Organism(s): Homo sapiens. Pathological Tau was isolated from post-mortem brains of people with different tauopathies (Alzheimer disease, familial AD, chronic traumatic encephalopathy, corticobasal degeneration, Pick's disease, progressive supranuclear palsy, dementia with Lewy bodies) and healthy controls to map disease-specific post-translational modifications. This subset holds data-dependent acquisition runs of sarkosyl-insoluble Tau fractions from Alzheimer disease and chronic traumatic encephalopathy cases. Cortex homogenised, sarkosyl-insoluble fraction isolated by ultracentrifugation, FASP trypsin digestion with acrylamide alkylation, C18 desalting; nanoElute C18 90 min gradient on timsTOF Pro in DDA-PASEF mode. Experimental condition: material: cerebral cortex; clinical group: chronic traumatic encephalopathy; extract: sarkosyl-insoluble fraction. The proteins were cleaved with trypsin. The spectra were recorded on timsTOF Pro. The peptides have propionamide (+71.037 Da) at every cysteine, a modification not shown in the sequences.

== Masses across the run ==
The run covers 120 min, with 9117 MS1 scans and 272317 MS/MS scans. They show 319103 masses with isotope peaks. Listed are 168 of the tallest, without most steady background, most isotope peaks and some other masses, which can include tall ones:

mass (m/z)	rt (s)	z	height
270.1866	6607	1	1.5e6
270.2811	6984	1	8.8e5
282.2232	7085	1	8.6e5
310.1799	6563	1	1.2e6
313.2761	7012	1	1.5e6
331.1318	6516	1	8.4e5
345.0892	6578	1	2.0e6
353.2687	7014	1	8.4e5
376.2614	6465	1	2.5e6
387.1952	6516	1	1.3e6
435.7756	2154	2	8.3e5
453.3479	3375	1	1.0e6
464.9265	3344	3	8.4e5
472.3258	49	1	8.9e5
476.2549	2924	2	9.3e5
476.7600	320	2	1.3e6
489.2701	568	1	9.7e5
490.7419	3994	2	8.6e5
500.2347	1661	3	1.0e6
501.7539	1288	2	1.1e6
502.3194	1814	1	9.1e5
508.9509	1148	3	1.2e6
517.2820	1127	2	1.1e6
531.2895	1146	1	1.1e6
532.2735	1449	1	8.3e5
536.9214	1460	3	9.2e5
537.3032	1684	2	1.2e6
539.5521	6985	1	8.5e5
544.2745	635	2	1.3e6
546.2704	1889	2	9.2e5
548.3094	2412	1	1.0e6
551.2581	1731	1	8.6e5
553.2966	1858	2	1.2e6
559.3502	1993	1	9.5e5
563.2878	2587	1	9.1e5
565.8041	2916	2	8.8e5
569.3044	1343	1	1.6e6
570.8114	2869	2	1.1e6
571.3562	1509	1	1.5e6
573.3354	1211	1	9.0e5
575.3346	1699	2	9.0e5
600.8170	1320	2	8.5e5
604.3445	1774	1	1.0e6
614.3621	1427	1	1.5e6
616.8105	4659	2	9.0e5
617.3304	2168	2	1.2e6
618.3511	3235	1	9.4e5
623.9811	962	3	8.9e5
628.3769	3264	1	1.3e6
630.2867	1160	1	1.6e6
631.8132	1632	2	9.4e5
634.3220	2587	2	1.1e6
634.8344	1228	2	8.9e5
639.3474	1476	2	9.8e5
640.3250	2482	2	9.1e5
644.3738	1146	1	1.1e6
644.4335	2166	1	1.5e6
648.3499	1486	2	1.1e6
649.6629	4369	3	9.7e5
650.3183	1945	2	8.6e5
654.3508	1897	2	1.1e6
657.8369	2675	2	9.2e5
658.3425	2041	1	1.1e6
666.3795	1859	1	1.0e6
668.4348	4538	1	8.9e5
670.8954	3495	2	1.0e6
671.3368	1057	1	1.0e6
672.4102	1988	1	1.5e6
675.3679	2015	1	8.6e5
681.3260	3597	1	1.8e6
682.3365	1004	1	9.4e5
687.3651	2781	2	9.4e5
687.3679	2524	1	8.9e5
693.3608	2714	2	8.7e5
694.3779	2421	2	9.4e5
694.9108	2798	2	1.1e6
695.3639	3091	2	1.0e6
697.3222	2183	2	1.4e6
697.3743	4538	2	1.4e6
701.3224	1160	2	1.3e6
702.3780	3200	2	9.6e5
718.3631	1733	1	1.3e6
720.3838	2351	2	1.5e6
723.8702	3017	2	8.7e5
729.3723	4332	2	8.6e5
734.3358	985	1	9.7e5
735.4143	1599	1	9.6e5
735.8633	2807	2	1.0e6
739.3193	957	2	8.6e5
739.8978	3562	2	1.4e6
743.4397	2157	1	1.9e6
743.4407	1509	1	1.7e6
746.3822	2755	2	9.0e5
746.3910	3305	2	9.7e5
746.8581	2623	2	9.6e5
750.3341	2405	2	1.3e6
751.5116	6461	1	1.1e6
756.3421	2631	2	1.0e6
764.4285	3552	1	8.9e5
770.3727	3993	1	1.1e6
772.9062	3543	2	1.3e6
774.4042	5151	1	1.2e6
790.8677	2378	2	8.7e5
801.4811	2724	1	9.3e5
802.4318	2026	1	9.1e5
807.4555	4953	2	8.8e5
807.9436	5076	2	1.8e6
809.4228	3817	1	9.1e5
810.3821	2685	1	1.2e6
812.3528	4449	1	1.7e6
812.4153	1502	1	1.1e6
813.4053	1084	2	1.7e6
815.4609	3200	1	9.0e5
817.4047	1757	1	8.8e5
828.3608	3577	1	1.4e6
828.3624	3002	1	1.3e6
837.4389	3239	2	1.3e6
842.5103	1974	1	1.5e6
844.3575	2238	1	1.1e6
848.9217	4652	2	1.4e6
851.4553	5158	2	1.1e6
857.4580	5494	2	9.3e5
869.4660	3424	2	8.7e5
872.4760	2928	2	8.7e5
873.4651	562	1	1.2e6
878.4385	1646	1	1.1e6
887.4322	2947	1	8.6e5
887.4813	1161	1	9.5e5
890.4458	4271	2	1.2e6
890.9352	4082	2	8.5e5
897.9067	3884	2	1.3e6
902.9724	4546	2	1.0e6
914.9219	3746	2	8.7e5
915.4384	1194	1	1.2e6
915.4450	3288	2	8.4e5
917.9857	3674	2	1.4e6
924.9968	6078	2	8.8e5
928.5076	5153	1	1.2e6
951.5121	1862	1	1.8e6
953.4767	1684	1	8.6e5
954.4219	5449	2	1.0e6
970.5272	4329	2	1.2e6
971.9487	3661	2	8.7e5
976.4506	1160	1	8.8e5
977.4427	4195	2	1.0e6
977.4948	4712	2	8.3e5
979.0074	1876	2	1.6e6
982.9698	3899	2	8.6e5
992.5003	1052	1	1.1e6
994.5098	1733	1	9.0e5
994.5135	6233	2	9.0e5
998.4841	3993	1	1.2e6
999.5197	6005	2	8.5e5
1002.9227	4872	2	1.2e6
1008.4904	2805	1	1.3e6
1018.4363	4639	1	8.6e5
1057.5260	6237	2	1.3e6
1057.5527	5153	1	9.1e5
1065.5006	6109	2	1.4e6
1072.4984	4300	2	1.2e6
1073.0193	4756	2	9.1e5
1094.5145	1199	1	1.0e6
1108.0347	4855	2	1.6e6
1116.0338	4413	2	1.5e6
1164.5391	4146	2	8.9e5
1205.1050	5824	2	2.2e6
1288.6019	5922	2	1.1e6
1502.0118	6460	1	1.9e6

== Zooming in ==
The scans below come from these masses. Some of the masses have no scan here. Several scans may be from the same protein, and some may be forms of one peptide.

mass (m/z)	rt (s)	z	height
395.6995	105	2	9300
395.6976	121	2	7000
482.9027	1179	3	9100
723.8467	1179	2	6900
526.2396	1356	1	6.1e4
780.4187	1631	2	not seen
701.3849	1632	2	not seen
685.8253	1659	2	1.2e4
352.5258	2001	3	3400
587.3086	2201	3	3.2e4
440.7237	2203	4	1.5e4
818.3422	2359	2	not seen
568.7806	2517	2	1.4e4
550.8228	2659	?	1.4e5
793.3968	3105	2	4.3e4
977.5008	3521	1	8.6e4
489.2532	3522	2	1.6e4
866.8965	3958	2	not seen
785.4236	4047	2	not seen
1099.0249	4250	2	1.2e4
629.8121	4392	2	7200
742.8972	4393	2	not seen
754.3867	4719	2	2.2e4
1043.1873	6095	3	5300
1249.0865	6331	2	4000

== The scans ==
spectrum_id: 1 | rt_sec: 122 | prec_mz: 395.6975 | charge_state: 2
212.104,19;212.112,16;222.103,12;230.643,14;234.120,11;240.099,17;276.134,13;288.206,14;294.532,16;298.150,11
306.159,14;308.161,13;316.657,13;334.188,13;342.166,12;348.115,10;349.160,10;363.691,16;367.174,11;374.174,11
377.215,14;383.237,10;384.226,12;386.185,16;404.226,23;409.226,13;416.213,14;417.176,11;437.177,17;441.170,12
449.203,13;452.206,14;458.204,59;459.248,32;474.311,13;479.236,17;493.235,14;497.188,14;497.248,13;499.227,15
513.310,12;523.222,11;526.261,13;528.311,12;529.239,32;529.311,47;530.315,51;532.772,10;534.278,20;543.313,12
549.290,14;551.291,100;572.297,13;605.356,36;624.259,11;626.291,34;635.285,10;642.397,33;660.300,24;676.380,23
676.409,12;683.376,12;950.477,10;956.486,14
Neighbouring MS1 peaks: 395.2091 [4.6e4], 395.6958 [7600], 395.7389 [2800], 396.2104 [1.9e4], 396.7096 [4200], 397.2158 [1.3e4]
Sequence: QE(-h2o)FAASR
Est. probability: 90%
Other candidates: -
Protein: Isoform 3 of Coronin-7 (CORO7, P57737-3) (or a close relative)
Annotation: 212.104 = a_2 | 240.099 = b_2 | 404.226 = y_4 | 441.170 = b_4-NH3 | 458.204 = b_4 | 529.239 = b_5 | 534.278 = y_5-NH3 | 551.291 = y_5

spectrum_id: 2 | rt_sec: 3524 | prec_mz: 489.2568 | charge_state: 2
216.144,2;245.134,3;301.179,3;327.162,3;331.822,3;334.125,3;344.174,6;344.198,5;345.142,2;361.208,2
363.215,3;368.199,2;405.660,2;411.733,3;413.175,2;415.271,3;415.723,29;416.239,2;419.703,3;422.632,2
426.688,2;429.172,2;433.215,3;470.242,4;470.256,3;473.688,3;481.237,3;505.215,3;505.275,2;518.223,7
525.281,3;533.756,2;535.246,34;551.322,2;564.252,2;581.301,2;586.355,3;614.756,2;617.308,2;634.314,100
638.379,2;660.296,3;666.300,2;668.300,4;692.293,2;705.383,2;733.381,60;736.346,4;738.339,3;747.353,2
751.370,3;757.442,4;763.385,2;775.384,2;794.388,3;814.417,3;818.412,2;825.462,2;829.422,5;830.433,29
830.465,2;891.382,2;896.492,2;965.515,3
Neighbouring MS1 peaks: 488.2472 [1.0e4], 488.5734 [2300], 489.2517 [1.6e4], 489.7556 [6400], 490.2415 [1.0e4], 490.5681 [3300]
Sequence: FPVVCWR
Est. probability: 99%
Other candidates: -
Protein: Myotubularin-related protein 5 (SBF1, O95248)
Annotation: 344.174 = y_2-NH3 | 344.198 = b_3 | 415.723 = y_6^2 | 470.242 = int. PVVC | 518.223 = y_3-NH3 | 535.246 = y_3 | 617.308 = b_5 | 634.314 = y_4 | 733.381 = y_5 | 830.433 = y_6

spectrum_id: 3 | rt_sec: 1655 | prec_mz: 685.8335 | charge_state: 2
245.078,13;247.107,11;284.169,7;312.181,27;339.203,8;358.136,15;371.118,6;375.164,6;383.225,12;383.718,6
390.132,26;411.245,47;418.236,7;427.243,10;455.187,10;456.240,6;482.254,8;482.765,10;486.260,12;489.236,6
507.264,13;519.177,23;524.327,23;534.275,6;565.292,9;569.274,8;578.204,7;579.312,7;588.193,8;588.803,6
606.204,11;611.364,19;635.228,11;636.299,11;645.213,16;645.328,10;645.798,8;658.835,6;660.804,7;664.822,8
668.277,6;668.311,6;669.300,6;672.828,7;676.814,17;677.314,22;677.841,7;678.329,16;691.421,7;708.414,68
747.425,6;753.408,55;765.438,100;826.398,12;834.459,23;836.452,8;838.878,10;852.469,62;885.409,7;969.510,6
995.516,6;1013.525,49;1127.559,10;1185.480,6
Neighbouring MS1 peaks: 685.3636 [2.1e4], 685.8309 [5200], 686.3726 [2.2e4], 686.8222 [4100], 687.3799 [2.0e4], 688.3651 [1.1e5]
Sequence: NENPYPAVAMHK
Est. probability: 99%
Other candidates: -
Protein: Myotubularin-related protein 5 (SBF1, O95248)
Annotation: 284.169 = y_2 | 339.203 = int. PAVA | 358.136 = b_3 | 375.164 = int. NPY | 455.187 = b_4 | 507.264 = y_9^2 | 676.814 = p-H2O^2 | 677.314 = p-NH3^2 | 753.408 = y_7 | 885.409 = b_8 | 1013.525 = y_9 | 1127.559 = y_10

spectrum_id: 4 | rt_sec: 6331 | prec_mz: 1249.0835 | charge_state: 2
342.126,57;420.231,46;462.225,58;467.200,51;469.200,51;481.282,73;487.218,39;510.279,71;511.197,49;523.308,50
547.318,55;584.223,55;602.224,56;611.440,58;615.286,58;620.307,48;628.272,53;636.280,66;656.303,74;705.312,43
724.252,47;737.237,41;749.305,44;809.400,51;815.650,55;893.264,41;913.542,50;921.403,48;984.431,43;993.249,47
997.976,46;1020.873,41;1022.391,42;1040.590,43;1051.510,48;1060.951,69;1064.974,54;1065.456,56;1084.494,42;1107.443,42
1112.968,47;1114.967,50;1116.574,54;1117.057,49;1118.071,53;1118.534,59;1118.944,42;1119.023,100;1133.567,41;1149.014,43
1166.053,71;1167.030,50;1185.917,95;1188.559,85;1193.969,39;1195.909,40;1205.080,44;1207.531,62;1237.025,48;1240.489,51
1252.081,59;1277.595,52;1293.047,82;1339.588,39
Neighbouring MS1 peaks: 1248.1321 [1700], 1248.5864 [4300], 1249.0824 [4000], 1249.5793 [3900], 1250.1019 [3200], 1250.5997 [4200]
Sequence: MQPDEFFGIFDTFLQAFSEAR picked at isotope +1
Est. probability: 40%
Other candidates: CDECVDHYLREVQAFASNKK (confidence 20%)
Different peptides fit this precursor.
Protein: Disheveled-associated activator of morphogenesis 2 (DAAM2, Q86T65), if the peptide is right
Annotation (best match): 462.225 = y_4 | 1051.510 = y_9-NH3 | 1065.456 = b_9 | 1119.023 = y_19^2

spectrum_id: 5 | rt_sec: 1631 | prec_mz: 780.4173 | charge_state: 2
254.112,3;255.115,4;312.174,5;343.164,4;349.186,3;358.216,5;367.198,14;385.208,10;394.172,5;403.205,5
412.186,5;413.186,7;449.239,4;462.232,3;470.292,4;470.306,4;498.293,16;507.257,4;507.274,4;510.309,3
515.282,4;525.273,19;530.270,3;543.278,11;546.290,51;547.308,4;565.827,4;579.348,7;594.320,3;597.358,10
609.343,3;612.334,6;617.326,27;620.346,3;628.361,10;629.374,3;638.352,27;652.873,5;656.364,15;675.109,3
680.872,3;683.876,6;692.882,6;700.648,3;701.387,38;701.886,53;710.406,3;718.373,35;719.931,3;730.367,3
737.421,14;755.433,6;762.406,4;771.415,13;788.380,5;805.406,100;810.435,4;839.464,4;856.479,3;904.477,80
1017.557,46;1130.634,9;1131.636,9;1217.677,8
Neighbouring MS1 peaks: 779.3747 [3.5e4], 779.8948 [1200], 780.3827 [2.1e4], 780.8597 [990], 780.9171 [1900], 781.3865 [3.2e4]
Sequence: GTPSSLLVSTAPHHR
Est. probability: 99%
Other candidates: -
Protein: Myotubularin-related protein 5 (SBF1, O95248)
Annotation: 312.174 = y_2 | 343.164 = b_4 | 385.208 = int. PSSL | 403.205 = y_7^2 | 412.186 = b_5-H2O | 449.239 = y_3 | 498.293 = int. PSSLL | 515.282 = a_6 | 525.273 = b_6-H2O | 543.278 = b_6 | 546.290 = y_4 | 565.827 = y_10^2 | 597.358 = int. PSSLLV | 609.343 = y_11^2 | 617.326 = y_5 | 638.352 = b_7-H2O | 656.364 = b_7 | 692.882 = y_13-NH3^2 | 701.387 = y_13^2 | 701.886 = y_13^2+i | 718.373 = y_6 | 737.421 = b_8-H2O | 755.433 = b_8 | 771.415 = p-H2O^2 | 788.380 = y_7-NH3 | 805.406 = y_7 | 904.477 = y_8 | 1017.557 = y_9 | 1130.634 = y_10 | 1131.636 = y_10+i | 1217.677 = y_11

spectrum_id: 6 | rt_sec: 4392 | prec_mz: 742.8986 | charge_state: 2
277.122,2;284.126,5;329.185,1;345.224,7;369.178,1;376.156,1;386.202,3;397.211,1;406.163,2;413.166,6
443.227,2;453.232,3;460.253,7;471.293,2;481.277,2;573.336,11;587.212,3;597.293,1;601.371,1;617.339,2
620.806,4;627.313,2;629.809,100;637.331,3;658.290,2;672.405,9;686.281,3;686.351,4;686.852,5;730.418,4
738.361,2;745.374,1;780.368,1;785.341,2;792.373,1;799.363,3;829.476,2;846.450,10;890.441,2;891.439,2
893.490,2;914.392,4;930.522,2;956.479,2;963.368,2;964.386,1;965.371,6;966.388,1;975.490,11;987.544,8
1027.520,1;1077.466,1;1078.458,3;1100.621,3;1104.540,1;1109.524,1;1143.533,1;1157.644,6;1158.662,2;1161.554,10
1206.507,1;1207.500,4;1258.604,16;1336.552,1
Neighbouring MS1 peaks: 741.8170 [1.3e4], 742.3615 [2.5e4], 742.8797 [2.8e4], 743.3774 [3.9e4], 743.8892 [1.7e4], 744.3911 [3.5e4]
Sequence: LLPGEECVLDGLR
Est. probability: 99%
Other candidates: -
Protein: Myotubularin-related protein 5 (SBF1, O95248)
Annotation: 284.126 = int. PGE | 345.224 = y_3 | 397.211 = int. LPGE | 413.166 = int. PGEE | 443.227 = y_4-NH3 | 460.253 = y_4 | 573.336 = y_5 | 587.212 = int. PGEEC | 620.806 = y_11-H2O^2 | 629.809 = y_11^2 | 672.405 = y_6 | 686.281 = int. PGEECV | 686.351 = y_12^2 | 686.852 = y_12^2+i | 846.450 = y_7 | 975.490 = y_8 | 1104.540 = y_9 | 1161.554 = y_10 | 1258.604 = y_11

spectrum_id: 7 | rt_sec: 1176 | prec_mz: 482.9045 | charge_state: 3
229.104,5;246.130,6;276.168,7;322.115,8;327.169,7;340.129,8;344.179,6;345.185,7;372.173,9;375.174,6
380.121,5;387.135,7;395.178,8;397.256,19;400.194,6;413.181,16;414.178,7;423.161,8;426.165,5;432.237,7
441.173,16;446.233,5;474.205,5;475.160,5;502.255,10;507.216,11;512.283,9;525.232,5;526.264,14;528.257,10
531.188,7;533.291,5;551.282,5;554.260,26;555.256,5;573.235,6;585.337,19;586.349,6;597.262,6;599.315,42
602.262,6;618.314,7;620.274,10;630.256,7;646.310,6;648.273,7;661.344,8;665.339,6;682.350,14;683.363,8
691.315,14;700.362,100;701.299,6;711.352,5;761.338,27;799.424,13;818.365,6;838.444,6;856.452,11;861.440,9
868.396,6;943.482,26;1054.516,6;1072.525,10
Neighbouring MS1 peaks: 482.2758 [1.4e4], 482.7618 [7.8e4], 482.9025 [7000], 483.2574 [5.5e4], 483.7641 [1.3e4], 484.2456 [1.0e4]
Sequence: VCTESGVTSDHLK
Est. probability: 99%
Other candidates: -
Protein: Myotubularin-related protein 5 (SBF1, O95248)
Annotation: 246.130 = a_2 | 397.256 = y_3 | 441.173 = int. TSDH | 512.283 = y_4 | 528.257 = y_10-NH3^2 | 573.235 = b_5-H2O | 599.315 = y_5 | 630.256 = b_6-H2O | 682.350 = y_6-H2O | 700.362 = y_6 | 799.424 = y_7 | 838.444 = y_8-H2O | 856.452 = y_8 | 943.482 = y_9 | 1054.516 = y_10-H2O | 1072.525 = y_10

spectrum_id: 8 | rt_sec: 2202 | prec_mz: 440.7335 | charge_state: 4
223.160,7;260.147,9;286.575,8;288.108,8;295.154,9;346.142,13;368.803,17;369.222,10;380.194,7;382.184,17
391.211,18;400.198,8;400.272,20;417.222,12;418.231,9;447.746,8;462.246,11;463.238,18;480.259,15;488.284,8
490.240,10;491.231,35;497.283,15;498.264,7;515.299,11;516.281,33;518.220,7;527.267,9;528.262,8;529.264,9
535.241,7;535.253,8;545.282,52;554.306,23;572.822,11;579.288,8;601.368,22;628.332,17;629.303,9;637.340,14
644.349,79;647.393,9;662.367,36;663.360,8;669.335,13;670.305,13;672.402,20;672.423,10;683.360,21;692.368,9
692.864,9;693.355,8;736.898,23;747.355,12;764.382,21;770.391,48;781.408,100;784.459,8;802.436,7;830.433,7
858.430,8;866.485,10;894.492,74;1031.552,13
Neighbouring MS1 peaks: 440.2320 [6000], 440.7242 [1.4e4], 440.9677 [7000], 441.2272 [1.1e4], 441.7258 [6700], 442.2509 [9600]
Sequence: CLAQELHLHVQQNR
Est. probability: 99%
Other candidates: -
Protein: Myotubularin-related protein 5 (SBF1, O95248)
Annotation: 260.147 = a_2 | 380.194 = int. ELH | 391.211 = y_6^2 | 400.198 = y_3-NH3 | 417.222 = y_3 | 447.746 = y_7^2 | 516.281 = y_8^2 | 527.267 = y_4-H2O | 528.262 = y_4-NH3 | 529.264 = b_13^3 | 545.282 = y_4 | 572.822 = y_9^2 | 628.332 = y_10-H2O^2 | 637.340 = y_10^2 | 644.349 = y_5 | 692.368 = y_11-H2O^2 | 692.864 = y_11-NH3^2 | 736.898 = y_12^2 | 764.382 = y_6-NH3 | 781.408 = y_6 | 894.492 = y_7 | 1031.552 = y_8

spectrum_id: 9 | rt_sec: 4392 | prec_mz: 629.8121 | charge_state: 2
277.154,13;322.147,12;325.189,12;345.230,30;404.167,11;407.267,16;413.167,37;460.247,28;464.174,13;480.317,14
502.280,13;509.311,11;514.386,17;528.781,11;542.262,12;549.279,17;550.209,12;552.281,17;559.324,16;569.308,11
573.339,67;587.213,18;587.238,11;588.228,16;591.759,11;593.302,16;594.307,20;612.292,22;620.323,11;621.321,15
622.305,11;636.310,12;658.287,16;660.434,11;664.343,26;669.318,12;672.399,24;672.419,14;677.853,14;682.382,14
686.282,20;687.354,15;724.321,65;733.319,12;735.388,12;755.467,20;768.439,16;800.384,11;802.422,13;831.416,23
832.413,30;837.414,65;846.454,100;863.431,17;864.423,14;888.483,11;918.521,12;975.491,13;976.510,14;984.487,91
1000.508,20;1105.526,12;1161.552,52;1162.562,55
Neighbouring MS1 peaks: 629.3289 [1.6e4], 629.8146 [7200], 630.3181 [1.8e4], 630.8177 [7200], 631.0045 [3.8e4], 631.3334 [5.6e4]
Against scan 6, the neutral mass is about 226.17 Da lighter. Shared peaks include scan 6's y_3, y_4, y_5, y_6, y_7, y_8 and y_10.
Sequence: PGEECVLDGLR
Est. probability: 99%
Other candidates: -
Protein: Myotubularin-related protein 5 (SBF1, O95248)
Annotation: 345.230 = y_3 | 413.167 = b_4 | 460.247 = y_4 | 573.339 = y_5 | 587.213 = b_5 | 658.287 = a_6 | 672.399 = y_6 | 686.282 = b_6 | 846.454 = y_7 | 975.491 = y_8 | 1161.552 = y_10 | 1162.562 = y_10+i

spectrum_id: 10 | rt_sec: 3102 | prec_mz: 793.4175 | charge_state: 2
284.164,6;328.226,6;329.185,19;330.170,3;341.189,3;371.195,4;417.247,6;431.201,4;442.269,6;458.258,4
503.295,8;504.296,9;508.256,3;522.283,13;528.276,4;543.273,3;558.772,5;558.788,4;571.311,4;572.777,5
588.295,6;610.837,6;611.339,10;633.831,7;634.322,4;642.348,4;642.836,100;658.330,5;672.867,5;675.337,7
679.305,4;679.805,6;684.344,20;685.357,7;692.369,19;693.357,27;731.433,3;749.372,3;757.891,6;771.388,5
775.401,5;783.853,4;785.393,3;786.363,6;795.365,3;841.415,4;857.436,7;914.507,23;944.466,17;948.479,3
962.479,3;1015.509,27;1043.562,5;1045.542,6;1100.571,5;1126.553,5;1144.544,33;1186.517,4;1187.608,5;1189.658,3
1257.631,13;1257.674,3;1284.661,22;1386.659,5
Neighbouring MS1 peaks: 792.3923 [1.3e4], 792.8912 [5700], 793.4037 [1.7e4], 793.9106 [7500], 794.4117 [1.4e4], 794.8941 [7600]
Sequence: TTVPSGPPM(ox)TAILER
Est. probability: 90%
Other candidates: -
Protein: Myotubularin-related protein 5 (SBF1, O95248)
Annotation: 284.164 = b_3-H2O | 417.247 = y_3 | 522.283 = y_9^2 | 543.273 = b_6 | 610.837 = y_12-CH4SO^2 | 633.831 = y_12-H2O^2 | 634.322 = y_12-NH3^2 | 642.836 = y_12^2 | 692.369 = y_13^2 | 1043.562 = y_9 | 1100.571 = y_10 | 1187.608 = y_11 | 1284.661 = y_12

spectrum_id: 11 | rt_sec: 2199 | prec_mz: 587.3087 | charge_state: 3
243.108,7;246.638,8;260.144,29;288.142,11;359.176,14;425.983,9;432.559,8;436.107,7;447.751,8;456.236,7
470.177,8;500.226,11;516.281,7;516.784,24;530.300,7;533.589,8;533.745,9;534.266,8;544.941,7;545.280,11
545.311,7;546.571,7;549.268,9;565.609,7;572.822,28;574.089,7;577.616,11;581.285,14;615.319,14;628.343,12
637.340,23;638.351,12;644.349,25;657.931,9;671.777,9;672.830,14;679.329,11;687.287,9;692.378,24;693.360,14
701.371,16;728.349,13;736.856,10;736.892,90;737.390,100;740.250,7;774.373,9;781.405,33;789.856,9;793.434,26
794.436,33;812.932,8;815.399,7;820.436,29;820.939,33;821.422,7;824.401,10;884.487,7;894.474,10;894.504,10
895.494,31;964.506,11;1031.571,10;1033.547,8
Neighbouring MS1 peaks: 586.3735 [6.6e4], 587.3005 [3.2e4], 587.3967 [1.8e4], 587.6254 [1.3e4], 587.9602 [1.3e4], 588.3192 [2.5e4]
Same neutral mass as scan 8, in a different charge state and at about the same time. Shared peaks include scan 8's y_4, y_5, y_6, y_7^2, y_8^2, y_9^2, y_10^2 and y_12^2.
Sequence: CLAQELHLHVQQNR
Est. probability: 99%
Other candidates: -
Protein: Myotubularin-related protein 5 (SBF1, O95248)
Annotation: 260.144 = a_2 | 288.142 = b_2 | 359.176 = b_3 | 447.751 = y_7^2 | 516.281 = y_8^2 | 545.280 = y_4 | 572.822 = y_9^2 | 628.343 = y_10-H2O^2 | 637.340 = y_10^2 | 644.349 = y_5 | 701.371 = y_11^2 | 736.892 = y_12^2 | 737.390 = y_12^2+i | 781.405 = y_6 | 793.434 = y_13^2

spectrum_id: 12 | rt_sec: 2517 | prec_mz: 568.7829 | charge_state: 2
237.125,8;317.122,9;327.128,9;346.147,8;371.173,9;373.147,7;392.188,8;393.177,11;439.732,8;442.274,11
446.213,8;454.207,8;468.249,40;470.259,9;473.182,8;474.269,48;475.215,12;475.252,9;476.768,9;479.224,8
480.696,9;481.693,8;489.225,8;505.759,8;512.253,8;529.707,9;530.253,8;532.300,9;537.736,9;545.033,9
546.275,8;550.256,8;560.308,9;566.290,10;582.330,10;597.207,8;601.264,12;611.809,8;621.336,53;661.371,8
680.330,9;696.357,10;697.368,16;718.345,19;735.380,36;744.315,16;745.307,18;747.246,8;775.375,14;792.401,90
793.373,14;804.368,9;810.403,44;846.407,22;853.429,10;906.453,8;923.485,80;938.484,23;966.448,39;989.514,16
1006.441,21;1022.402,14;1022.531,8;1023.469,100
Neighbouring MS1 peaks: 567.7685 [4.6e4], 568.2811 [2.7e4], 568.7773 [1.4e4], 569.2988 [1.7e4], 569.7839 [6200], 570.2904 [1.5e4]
Sequence: IGCGNFGELR
Est. probability: 99%
Other candidates: -
Protein: Casein kinase I isoform gamma-1 (CSNK1G1, Q9HCP0) (or a close relative)
Annotation: 474.269 = y_4 | 475.215 = y_8-NH3^2 | 621.336 = y_5 | 735.380 = y_6 | 775.375 = y_7-NH3 | 792.401 = y_7 | 966.448 = y_8 | 1006.441 = y_9-NH3 | 1023.469 = y_9

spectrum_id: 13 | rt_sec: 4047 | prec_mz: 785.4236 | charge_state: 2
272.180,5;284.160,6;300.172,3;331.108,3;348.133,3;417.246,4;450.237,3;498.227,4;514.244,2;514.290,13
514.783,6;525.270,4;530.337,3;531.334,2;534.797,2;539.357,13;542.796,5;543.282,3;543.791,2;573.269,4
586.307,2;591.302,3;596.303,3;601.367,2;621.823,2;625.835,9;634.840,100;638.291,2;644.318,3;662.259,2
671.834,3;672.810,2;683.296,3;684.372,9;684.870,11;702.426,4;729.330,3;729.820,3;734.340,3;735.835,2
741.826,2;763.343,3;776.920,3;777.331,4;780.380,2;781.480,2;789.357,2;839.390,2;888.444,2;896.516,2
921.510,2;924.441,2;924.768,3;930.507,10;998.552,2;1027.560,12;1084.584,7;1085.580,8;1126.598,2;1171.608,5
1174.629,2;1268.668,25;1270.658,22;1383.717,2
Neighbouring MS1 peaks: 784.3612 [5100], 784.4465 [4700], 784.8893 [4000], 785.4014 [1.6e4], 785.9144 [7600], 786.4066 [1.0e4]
Compared with scan 10, the neutral mass is about 15.99 Da lighter. Recurring here: that scan's b_6 and y_3. Shifted by that mass, divided by the ion's charge: scan 10's y_9 to 1027.560, y_9^2 to 514.290, y_10 to 1084.584, y_11 to 1171.608, y_12 to 1268.668.
Sequence: TTVPSGPPMTAILER
Est. probability: 99%
Other candidates: -
Protein: Myotubularin-related protein 5 (SBF1, O95248)
Annotation: 284.160 = b_3-H2O | 417.246 = y_3 | 514.290 = y_9^2 | 525.270 = b_6-H2O | 530.337 = y_4 | 542.796 = y_10^2 | 543.282 = b_6 | 586.307 = y_11^2 | 601.367 = y_5 | 625.835 = y_12-H2O^2 | 634.840 = y_12^2 | 684.372 = y_13^2 | 684.870 = y_13^2+i | 702.426 = y_6 | 776.920 = p-NH3^2 | 930.507 = y_8 | 1027.560 = y_9 | 1084.584 = y_10 | 1085.580 = y_10+i | 1171.608 = y_11 | 1268.668 = y_12

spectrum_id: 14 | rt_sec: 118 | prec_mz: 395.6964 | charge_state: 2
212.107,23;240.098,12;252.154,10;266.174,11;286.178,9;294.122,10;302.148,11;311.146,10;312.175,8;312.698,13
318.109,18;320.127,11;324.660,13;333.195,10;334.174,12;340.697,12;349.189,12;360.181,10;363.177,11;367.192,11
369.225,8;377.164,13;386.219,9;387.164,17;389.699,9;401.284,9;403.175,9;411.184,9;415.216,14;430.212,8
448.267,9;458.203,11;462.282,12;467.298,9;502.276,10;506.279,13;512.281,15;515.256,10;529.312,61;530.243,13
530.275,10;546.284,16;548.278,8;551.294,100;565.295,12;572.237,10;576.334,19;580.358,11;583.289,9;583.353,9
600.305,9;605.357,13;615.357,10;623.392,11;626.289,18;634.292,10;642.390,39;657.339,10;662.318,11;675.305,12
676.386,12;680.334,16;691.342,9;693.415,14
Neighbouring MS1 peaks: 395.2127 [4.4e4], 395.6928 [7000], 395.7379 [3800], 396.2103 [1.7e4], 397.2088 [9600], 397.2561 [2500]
Same precursor as scan 1 and at about the same time. Recurring here: scan 1's b_2, b_4 and y_5.
Sequence: QE(-h2o)FAASR
Est. probability: 65%
Other candidates: -
Protein: Isoform 3 of Coronin-7 (CORO7, P57737-3) (or a close relative), if the peptide is right
Annotation: 212.107 = a_2 | 240.098 = b_2 | 386.219 = y_4-H2O | 387.164 = b_3 | 458.203 = b_4 | 551.294 = y_5 | 662.318 = y_6

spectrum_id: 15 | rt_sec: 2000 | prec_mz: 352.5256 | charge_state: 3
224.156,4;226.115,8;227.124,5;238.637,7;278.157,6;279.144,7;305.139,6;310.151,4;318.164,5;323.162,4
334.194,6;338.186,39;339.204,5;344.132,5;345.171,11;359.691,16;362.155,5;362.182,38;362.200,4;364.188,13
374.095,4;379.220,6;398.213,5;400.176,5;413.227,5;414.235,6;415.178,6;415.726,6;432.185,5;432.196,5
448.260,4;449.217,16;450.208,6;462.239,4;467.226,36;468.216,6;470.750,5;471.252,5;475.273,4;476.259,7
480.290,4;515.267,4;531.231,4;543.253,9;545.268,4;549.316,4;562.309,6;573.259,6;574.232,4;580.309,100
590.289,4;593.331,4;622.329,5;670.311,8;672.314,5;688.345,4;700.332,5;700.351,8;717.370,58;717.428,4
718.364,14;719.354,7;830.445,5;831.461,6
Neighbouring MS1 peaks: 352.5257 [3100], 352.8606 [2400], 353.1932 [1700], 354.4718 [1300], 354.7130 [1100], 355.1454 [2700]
Sequence: PQLHLEYR
Est. probability: 95%
Other candidates: -
Protein: Casein kinase I isoform gamma-1 (CSNK1G1, Q9HCP0) (or a close relative)
Annotation: 226.115 = b_2 | 238.637 = b_4^2 | 338.186 = y_2 | 339.204 = b_3 | 359.691 = b_6^2 | 415.726 = y_6^2 | 449.217 = y_3-H2O | 467.226 = y_3 | 470.750 = y_7-H2O^2 | 471.252 = y_7-NH3^2 | 476.259 = b_4 | 543.253 = int. HLEY | 562.309 = y_4-H2O | 580.309 = y_4 | 700.351 = y_5-NH3 | 717.370 = y_5 | 830.445 = y_6

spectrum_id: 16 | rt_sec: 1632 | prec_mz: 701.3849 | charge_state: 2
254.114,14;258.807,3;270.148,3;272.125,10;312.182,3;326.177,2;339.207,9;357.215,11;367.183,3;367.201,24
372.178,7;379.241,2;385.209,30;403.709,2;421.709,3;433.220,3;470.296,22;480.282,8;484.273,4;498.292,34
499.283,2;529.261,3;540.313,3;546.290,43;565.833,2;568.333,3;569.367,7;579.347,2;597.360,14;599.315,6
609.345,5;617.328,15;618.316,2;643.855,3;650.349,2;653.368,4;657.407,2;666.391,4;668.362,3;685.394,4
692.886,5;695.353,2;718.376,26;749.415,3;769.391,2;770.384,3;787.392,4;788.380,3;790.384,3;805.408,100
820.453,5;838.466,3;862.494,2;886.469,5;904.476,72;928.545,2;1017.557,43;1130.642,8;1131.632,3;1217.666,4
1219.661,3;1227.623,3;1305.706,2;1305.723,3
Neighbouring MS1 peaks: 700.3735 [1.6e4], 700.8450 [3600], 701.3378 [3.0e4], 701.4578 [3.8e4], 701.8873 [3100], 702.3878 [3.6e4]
Against scan 5, this peptide measures about 158.06 Da lighter. Shared peaks include scan 5's y_6, y_7, y_8, y_9, y_10, y_10^2, y_11 and y_11^2. Moved by the same mass: scan 5's b_6 to 385.209 (b_4 here), b_7 to 498.292 (b_5 here), b_8 to 597.360 (b_6 here).
Sequence: PSSLLVSTAPHHR
Est. probability: 99%
Other candidates: -
Protein: Myotubularin-related protein 5 (SBF1, O95248)
Annotation: 254.114 = b_3-H2O | 270.148 = int. TAP | 272.125 = b_3 | 312.182 = y_2 | 357.215 = a_4 | 367.201 = b_4-H2O | 372.178 = int. PHH | 385.209 = b_4 | 470.296 = a_5 | 480.282 = b_5-H2O | 498.292 = b_5 | 529.261 = y_4-NH3 | 546.290 = y_4 | 565.833 = y_10^2 | 569.367 = a_6 | 579.347 = b_6-H2O | 597.360 = b_6 | 609.345 = y_11^2 | 617.328 = y_5 | 643.855 = y_12-H2O^2 | 666.391 = b_7-H2O | 718.376 = y_6 | 787.392 = y_7-H2O | 788.380 = y_7-NH3 | 805.408 = y_7 | 838.466 = b_9-H2O | 886.469 = y_8-H2O | 904.476 = y_8 | 1017.557 = y_9 | 1130.642 = y_10 | 1217.666 = y_11

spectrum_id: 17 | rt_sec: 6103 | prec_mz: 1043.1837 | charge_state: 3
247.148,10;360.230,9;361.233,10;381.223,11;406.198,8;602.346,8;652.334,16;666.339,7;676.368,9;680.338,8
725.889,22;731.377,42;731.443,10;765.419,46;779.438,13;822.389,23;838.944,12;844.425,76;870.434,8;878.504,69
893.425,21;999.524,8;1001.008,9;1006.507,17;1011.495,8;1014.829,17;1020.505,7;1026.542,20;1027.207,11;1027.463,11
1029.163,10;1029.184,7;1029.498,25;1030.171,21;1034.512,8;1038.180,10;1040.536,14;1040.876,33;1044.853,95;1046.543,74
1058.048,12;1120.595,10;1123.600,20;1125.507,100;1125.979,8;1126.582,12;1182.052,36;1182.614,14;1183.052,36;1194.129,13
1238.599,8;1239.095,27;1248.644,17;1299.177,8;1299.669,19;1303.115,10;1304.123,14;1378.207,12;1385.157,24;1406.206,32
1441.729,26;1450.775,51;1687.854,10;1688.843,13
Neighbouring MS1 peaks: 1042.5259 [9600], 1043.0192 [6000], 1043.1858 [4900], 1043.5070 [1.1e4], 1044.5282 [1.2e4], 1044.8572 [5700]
Sequence: VFLYELLPESPFFLECNSFTSPDPHK
Est. probability: 90%
Other candidates: -
Protein: Isoform 3 of Coronin-7 (CORO7, P57737-3) (or a close relative)
Annotation: 247.148 = b_2 | 360.230 = b_3 | 381.223 = y_3 | 406.198 = int. LYE | 652.334 = b_5 | 680.338 = y_6 | 765.419 = b_6 | 878.504 = b_7 | 1125.507 = y_19^2 | 1182.052 = y_20^2 | 1238.599 = y_21^2 | 1303.115 = y_22^2

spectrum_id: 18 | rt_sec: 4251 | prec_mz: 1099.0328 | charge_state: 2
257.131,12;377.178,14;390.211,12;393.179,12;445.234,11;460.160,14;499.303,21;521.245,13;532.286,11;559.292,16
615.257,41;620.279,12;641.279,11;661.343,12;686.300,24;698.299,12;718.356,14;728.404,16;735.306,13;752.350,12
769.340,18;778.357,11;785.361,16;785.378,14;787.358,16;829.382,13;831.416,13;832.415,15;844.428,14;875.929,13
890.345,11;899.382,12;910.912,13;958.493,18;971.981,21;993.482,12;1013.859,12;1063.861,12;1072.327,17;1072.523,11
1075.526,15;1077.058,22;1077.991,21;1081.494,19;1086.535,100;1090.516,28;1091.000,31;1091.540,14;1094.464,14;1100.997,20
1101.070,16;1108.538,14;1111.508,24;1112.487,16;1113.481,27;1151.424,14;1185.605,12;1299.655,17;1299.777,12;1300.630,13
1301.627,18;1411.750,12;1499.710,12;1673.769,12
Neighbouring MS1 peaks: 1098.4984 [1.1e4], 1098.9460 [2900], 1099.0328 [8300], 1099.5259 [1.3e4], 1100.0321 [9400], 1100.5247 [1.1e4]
Sequence: VYNFCAQDVPSAQQWVDR
Est. probability: 90%
Other candidates: -
Protein: Myotubularin-related protein 5 (SBF1, O95248)
Annotation: 377.178 = b_3 | 698.299 = b_5 | 769.340 = b_6 | 831.416 = y_6 | 910.912 = y_15^2 | 1086.535 = y_9 | 1090.516 = p-NH3^2 | 1094.464 = b_9-NH3 | 1111.508 = b_9 | 1185.605 = y_10 | 1300.630 = y_11 | 1301.627 = y_11+i | 1499.710 = y_13 | 1673.769 = y_14

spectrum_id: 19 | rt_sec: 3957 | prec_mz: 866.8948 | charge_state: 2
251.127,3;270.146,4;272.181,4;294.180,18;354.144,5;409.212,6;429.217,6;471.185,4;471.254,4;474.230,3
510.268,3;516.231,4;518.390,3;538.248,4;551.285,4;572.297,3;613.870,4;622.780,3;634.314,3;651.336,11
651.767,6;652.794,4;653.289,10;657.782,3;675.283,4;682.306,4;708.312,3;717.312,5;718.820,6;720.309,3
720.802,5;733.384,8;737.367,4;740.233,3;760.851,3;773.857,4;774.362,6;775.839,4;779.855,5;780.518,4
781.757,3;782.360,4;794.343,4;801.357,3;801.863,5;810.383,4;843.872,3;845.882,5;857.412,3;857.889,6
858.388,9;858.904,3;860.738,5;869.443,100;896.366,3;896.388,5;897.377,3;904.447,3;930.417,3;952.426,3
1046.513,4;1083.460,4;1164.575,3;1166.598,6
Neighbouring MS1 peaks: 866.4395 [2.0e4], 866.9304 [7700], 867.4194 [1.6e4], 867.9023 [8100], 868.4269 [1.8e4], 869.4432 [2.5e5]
Sequence: none found

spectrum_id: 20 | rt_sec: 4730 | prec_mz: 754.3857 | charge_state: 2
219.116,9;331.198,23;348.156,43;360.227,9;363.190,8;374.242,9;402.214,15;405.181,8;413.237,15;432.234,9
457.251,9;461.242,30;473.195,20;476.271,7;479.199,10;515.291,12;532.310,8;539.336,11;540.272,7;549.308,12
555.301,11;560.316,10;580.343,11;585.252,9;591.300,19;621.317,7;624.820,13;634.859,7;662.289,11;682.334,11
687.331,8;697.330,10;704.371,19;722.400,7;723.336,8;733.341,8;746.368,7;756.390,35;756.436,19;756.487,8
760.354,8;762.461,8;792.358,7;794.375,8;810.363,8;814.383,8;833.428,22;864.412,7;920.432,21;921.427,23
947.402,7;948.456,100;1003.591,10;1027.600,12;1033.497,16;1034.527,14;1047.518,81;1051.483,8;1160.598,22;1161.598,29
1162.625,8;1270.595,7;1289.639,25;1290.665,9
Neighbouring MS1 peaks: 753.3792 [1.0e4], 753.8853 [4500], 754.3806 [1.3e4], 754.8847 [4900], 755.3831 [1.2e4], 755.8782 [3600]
Sequence: FAELVDELDLTDK
Est. probability: 99%
Other candidates: -
Protein: Disheveled-associated activator of morphogenesis 2 (DAAM2, Q86T65)
Annotation: 219.116 = b_2 | 348.156 = b_3 | 363.190 = y_3 | 461.242 = b_4 | 476.271 = y_4 | 560.316 = b_5 | 591.300 = y_5 | 704.371 = y_6 | 833.428 = y_7 | 948.456 = y_8 | 1047.518 = y_9 | 1160.598 = y_10 | 1161.598 = y_10+i | 1289.639 = y_11

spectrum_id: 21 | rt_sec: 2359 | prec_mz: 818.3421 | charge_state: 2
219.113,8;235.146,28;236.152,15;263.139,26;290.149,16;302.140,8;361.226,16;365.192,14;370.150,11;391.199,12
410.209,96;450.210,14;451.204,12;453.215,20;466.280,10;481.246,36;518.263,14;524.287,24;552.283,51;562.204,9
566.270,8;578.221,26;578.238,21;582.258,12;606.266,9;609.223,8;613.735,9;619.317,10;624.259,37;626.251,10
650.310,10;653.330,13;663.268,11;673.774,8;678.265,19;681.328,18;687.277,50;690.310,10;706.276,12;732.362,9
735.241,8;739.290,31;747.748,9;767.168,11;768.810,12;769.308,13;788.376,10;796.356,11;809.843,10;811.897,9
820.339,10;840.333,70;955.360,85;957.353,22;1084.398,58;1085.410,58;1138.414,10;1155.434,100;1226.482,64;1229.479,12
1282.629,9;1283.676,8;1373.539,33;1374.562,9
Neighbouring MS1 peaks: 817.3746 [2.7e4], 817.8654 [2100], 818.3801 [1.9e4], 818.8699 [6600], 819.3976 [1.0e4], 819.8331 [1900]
Sequence: VYFAAEDTDCCTR
Est. probability: 99%
Other candidates: -
Protein: Phospholipid scramblase 1 (PLSCR1, O15162)
Annotation: 219.113 = int. FA | 235.146 = a_2 | 263.139 = b_2 | 290.149 = int. FAA | 410.209 = b_3 | 450.210 = y_3 | 453.215 = int. YFAA | 481.246 = b_4 | 524.287 = a_5 | 552.283 = b_5 | 578.221 = y_9^2 | 613.735 = y_10^2 | 624.259 = y_4 | 653.330 = a_6 | 678.265 = y_11-H2O^2 | 681.328 = b_6 | 687.277 = y_11^2 | 739.290 = y_5 | 768.810 = y_12^2 | 769.308 = y_12^2+i | 796.356 = b_7 | 809.843 = p-NH3^2 | 840.333 = y_6 | 955.360 = y_7 | 1084.398 = y_8 | 1085.410 = y_8+i | 1138.414 = y_9-NH3 | 1155.434 = y_9 | 1226.482 = y_10 | 1373.539 = y_11

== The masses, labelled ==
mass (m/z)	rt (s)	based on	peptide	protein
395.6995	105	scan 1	QE(-h2o)FAASR	CORO7 (or a close relative)
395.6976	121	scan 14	QE(-h2o)FAASR (uncertain)	CORO7 (or a close relative), if the peptide is right
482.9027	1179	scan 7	VCTESGVTSDHLK	SBF1
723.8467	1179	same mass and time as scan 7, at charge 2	VCTESGVTSDHLK	SBF1
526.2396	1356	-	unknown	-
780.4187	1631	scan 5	GTPSSLLVSTAPHHR	SBF1
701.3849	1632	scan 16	PSSLLVSTAPHHR	SBF1
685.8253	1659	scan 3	NENPYPAVAMHK	SBF1
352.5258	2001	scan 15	PQLHLEYR	CSNK1G1 (or a close relative)
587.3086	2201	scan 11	CLAQELHLHVQQNR	SBF1
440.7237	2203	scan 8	CLAQELHLHVQQNR	SBF1
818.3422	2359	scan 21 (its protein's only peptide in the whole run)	VYFAAEDTDCCTR	PLSCR1 (rests on one peptide)
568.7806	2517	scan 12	IGCGNFGELR	CSNK1G1 (or a close relative)
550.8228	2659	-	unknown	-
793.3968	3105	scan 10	TTVPSGPPM(ox)TAILER	SBF1
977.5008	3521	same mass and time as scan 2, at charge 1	FPVVCWR	SBF1
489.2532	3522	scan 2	FPVVCWR	SBF1
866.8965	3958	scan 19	unknown	-
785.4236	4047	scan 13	TTVPSGPPMTAILER	SBF1
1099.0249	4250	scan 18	VYNFCAQDVPSAQQWVDR	SBF1
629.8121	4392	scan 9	PGEECVLDGLR	SBF1
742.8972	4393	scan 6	LLPGEECVLDGLR	SBF1
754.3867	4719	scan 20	FAELVDELDLTDK	DAAM2
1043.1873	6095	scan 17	VFLYELLPESPFFLECNSFTSPDPHK	CORO7 (or a close relative)
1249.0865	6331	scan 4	MQPDEFFGIFDTFLQAFSEAR picked at isotope +1 (only a guess)	DAAM2, if the peptide is right

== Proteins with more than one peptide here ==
- Scans 1 and 17: 2 peptides of Isoform 3 of Coronin-7 (CORO7, P57737-3). These scans cover residues 755-780 and 949-955 of its 1048 residues. Each could also come from a close relative. Scan 14 may belong here too.
- Scans 2, 3, 5, 6, 7, 8, 9, 10, 11, 13, 16 and 18: 10 peptides of Myotubularin-related protein 5 (SBF1, O95248). These scans cover residues 478-489, 538-552, 601-614, 838-850, 890-902, 1193-1199, 1693-1707 and 1843-1860 of its 1868 residues.
- Scans 12 and 15: 2 peptides of Casein kinase I isoform gamma-1 (CSNK1G1, Q9HCP0). These scans cover residues 50-59 and 82-89 of its 422 residues. Each could also come from a close relative.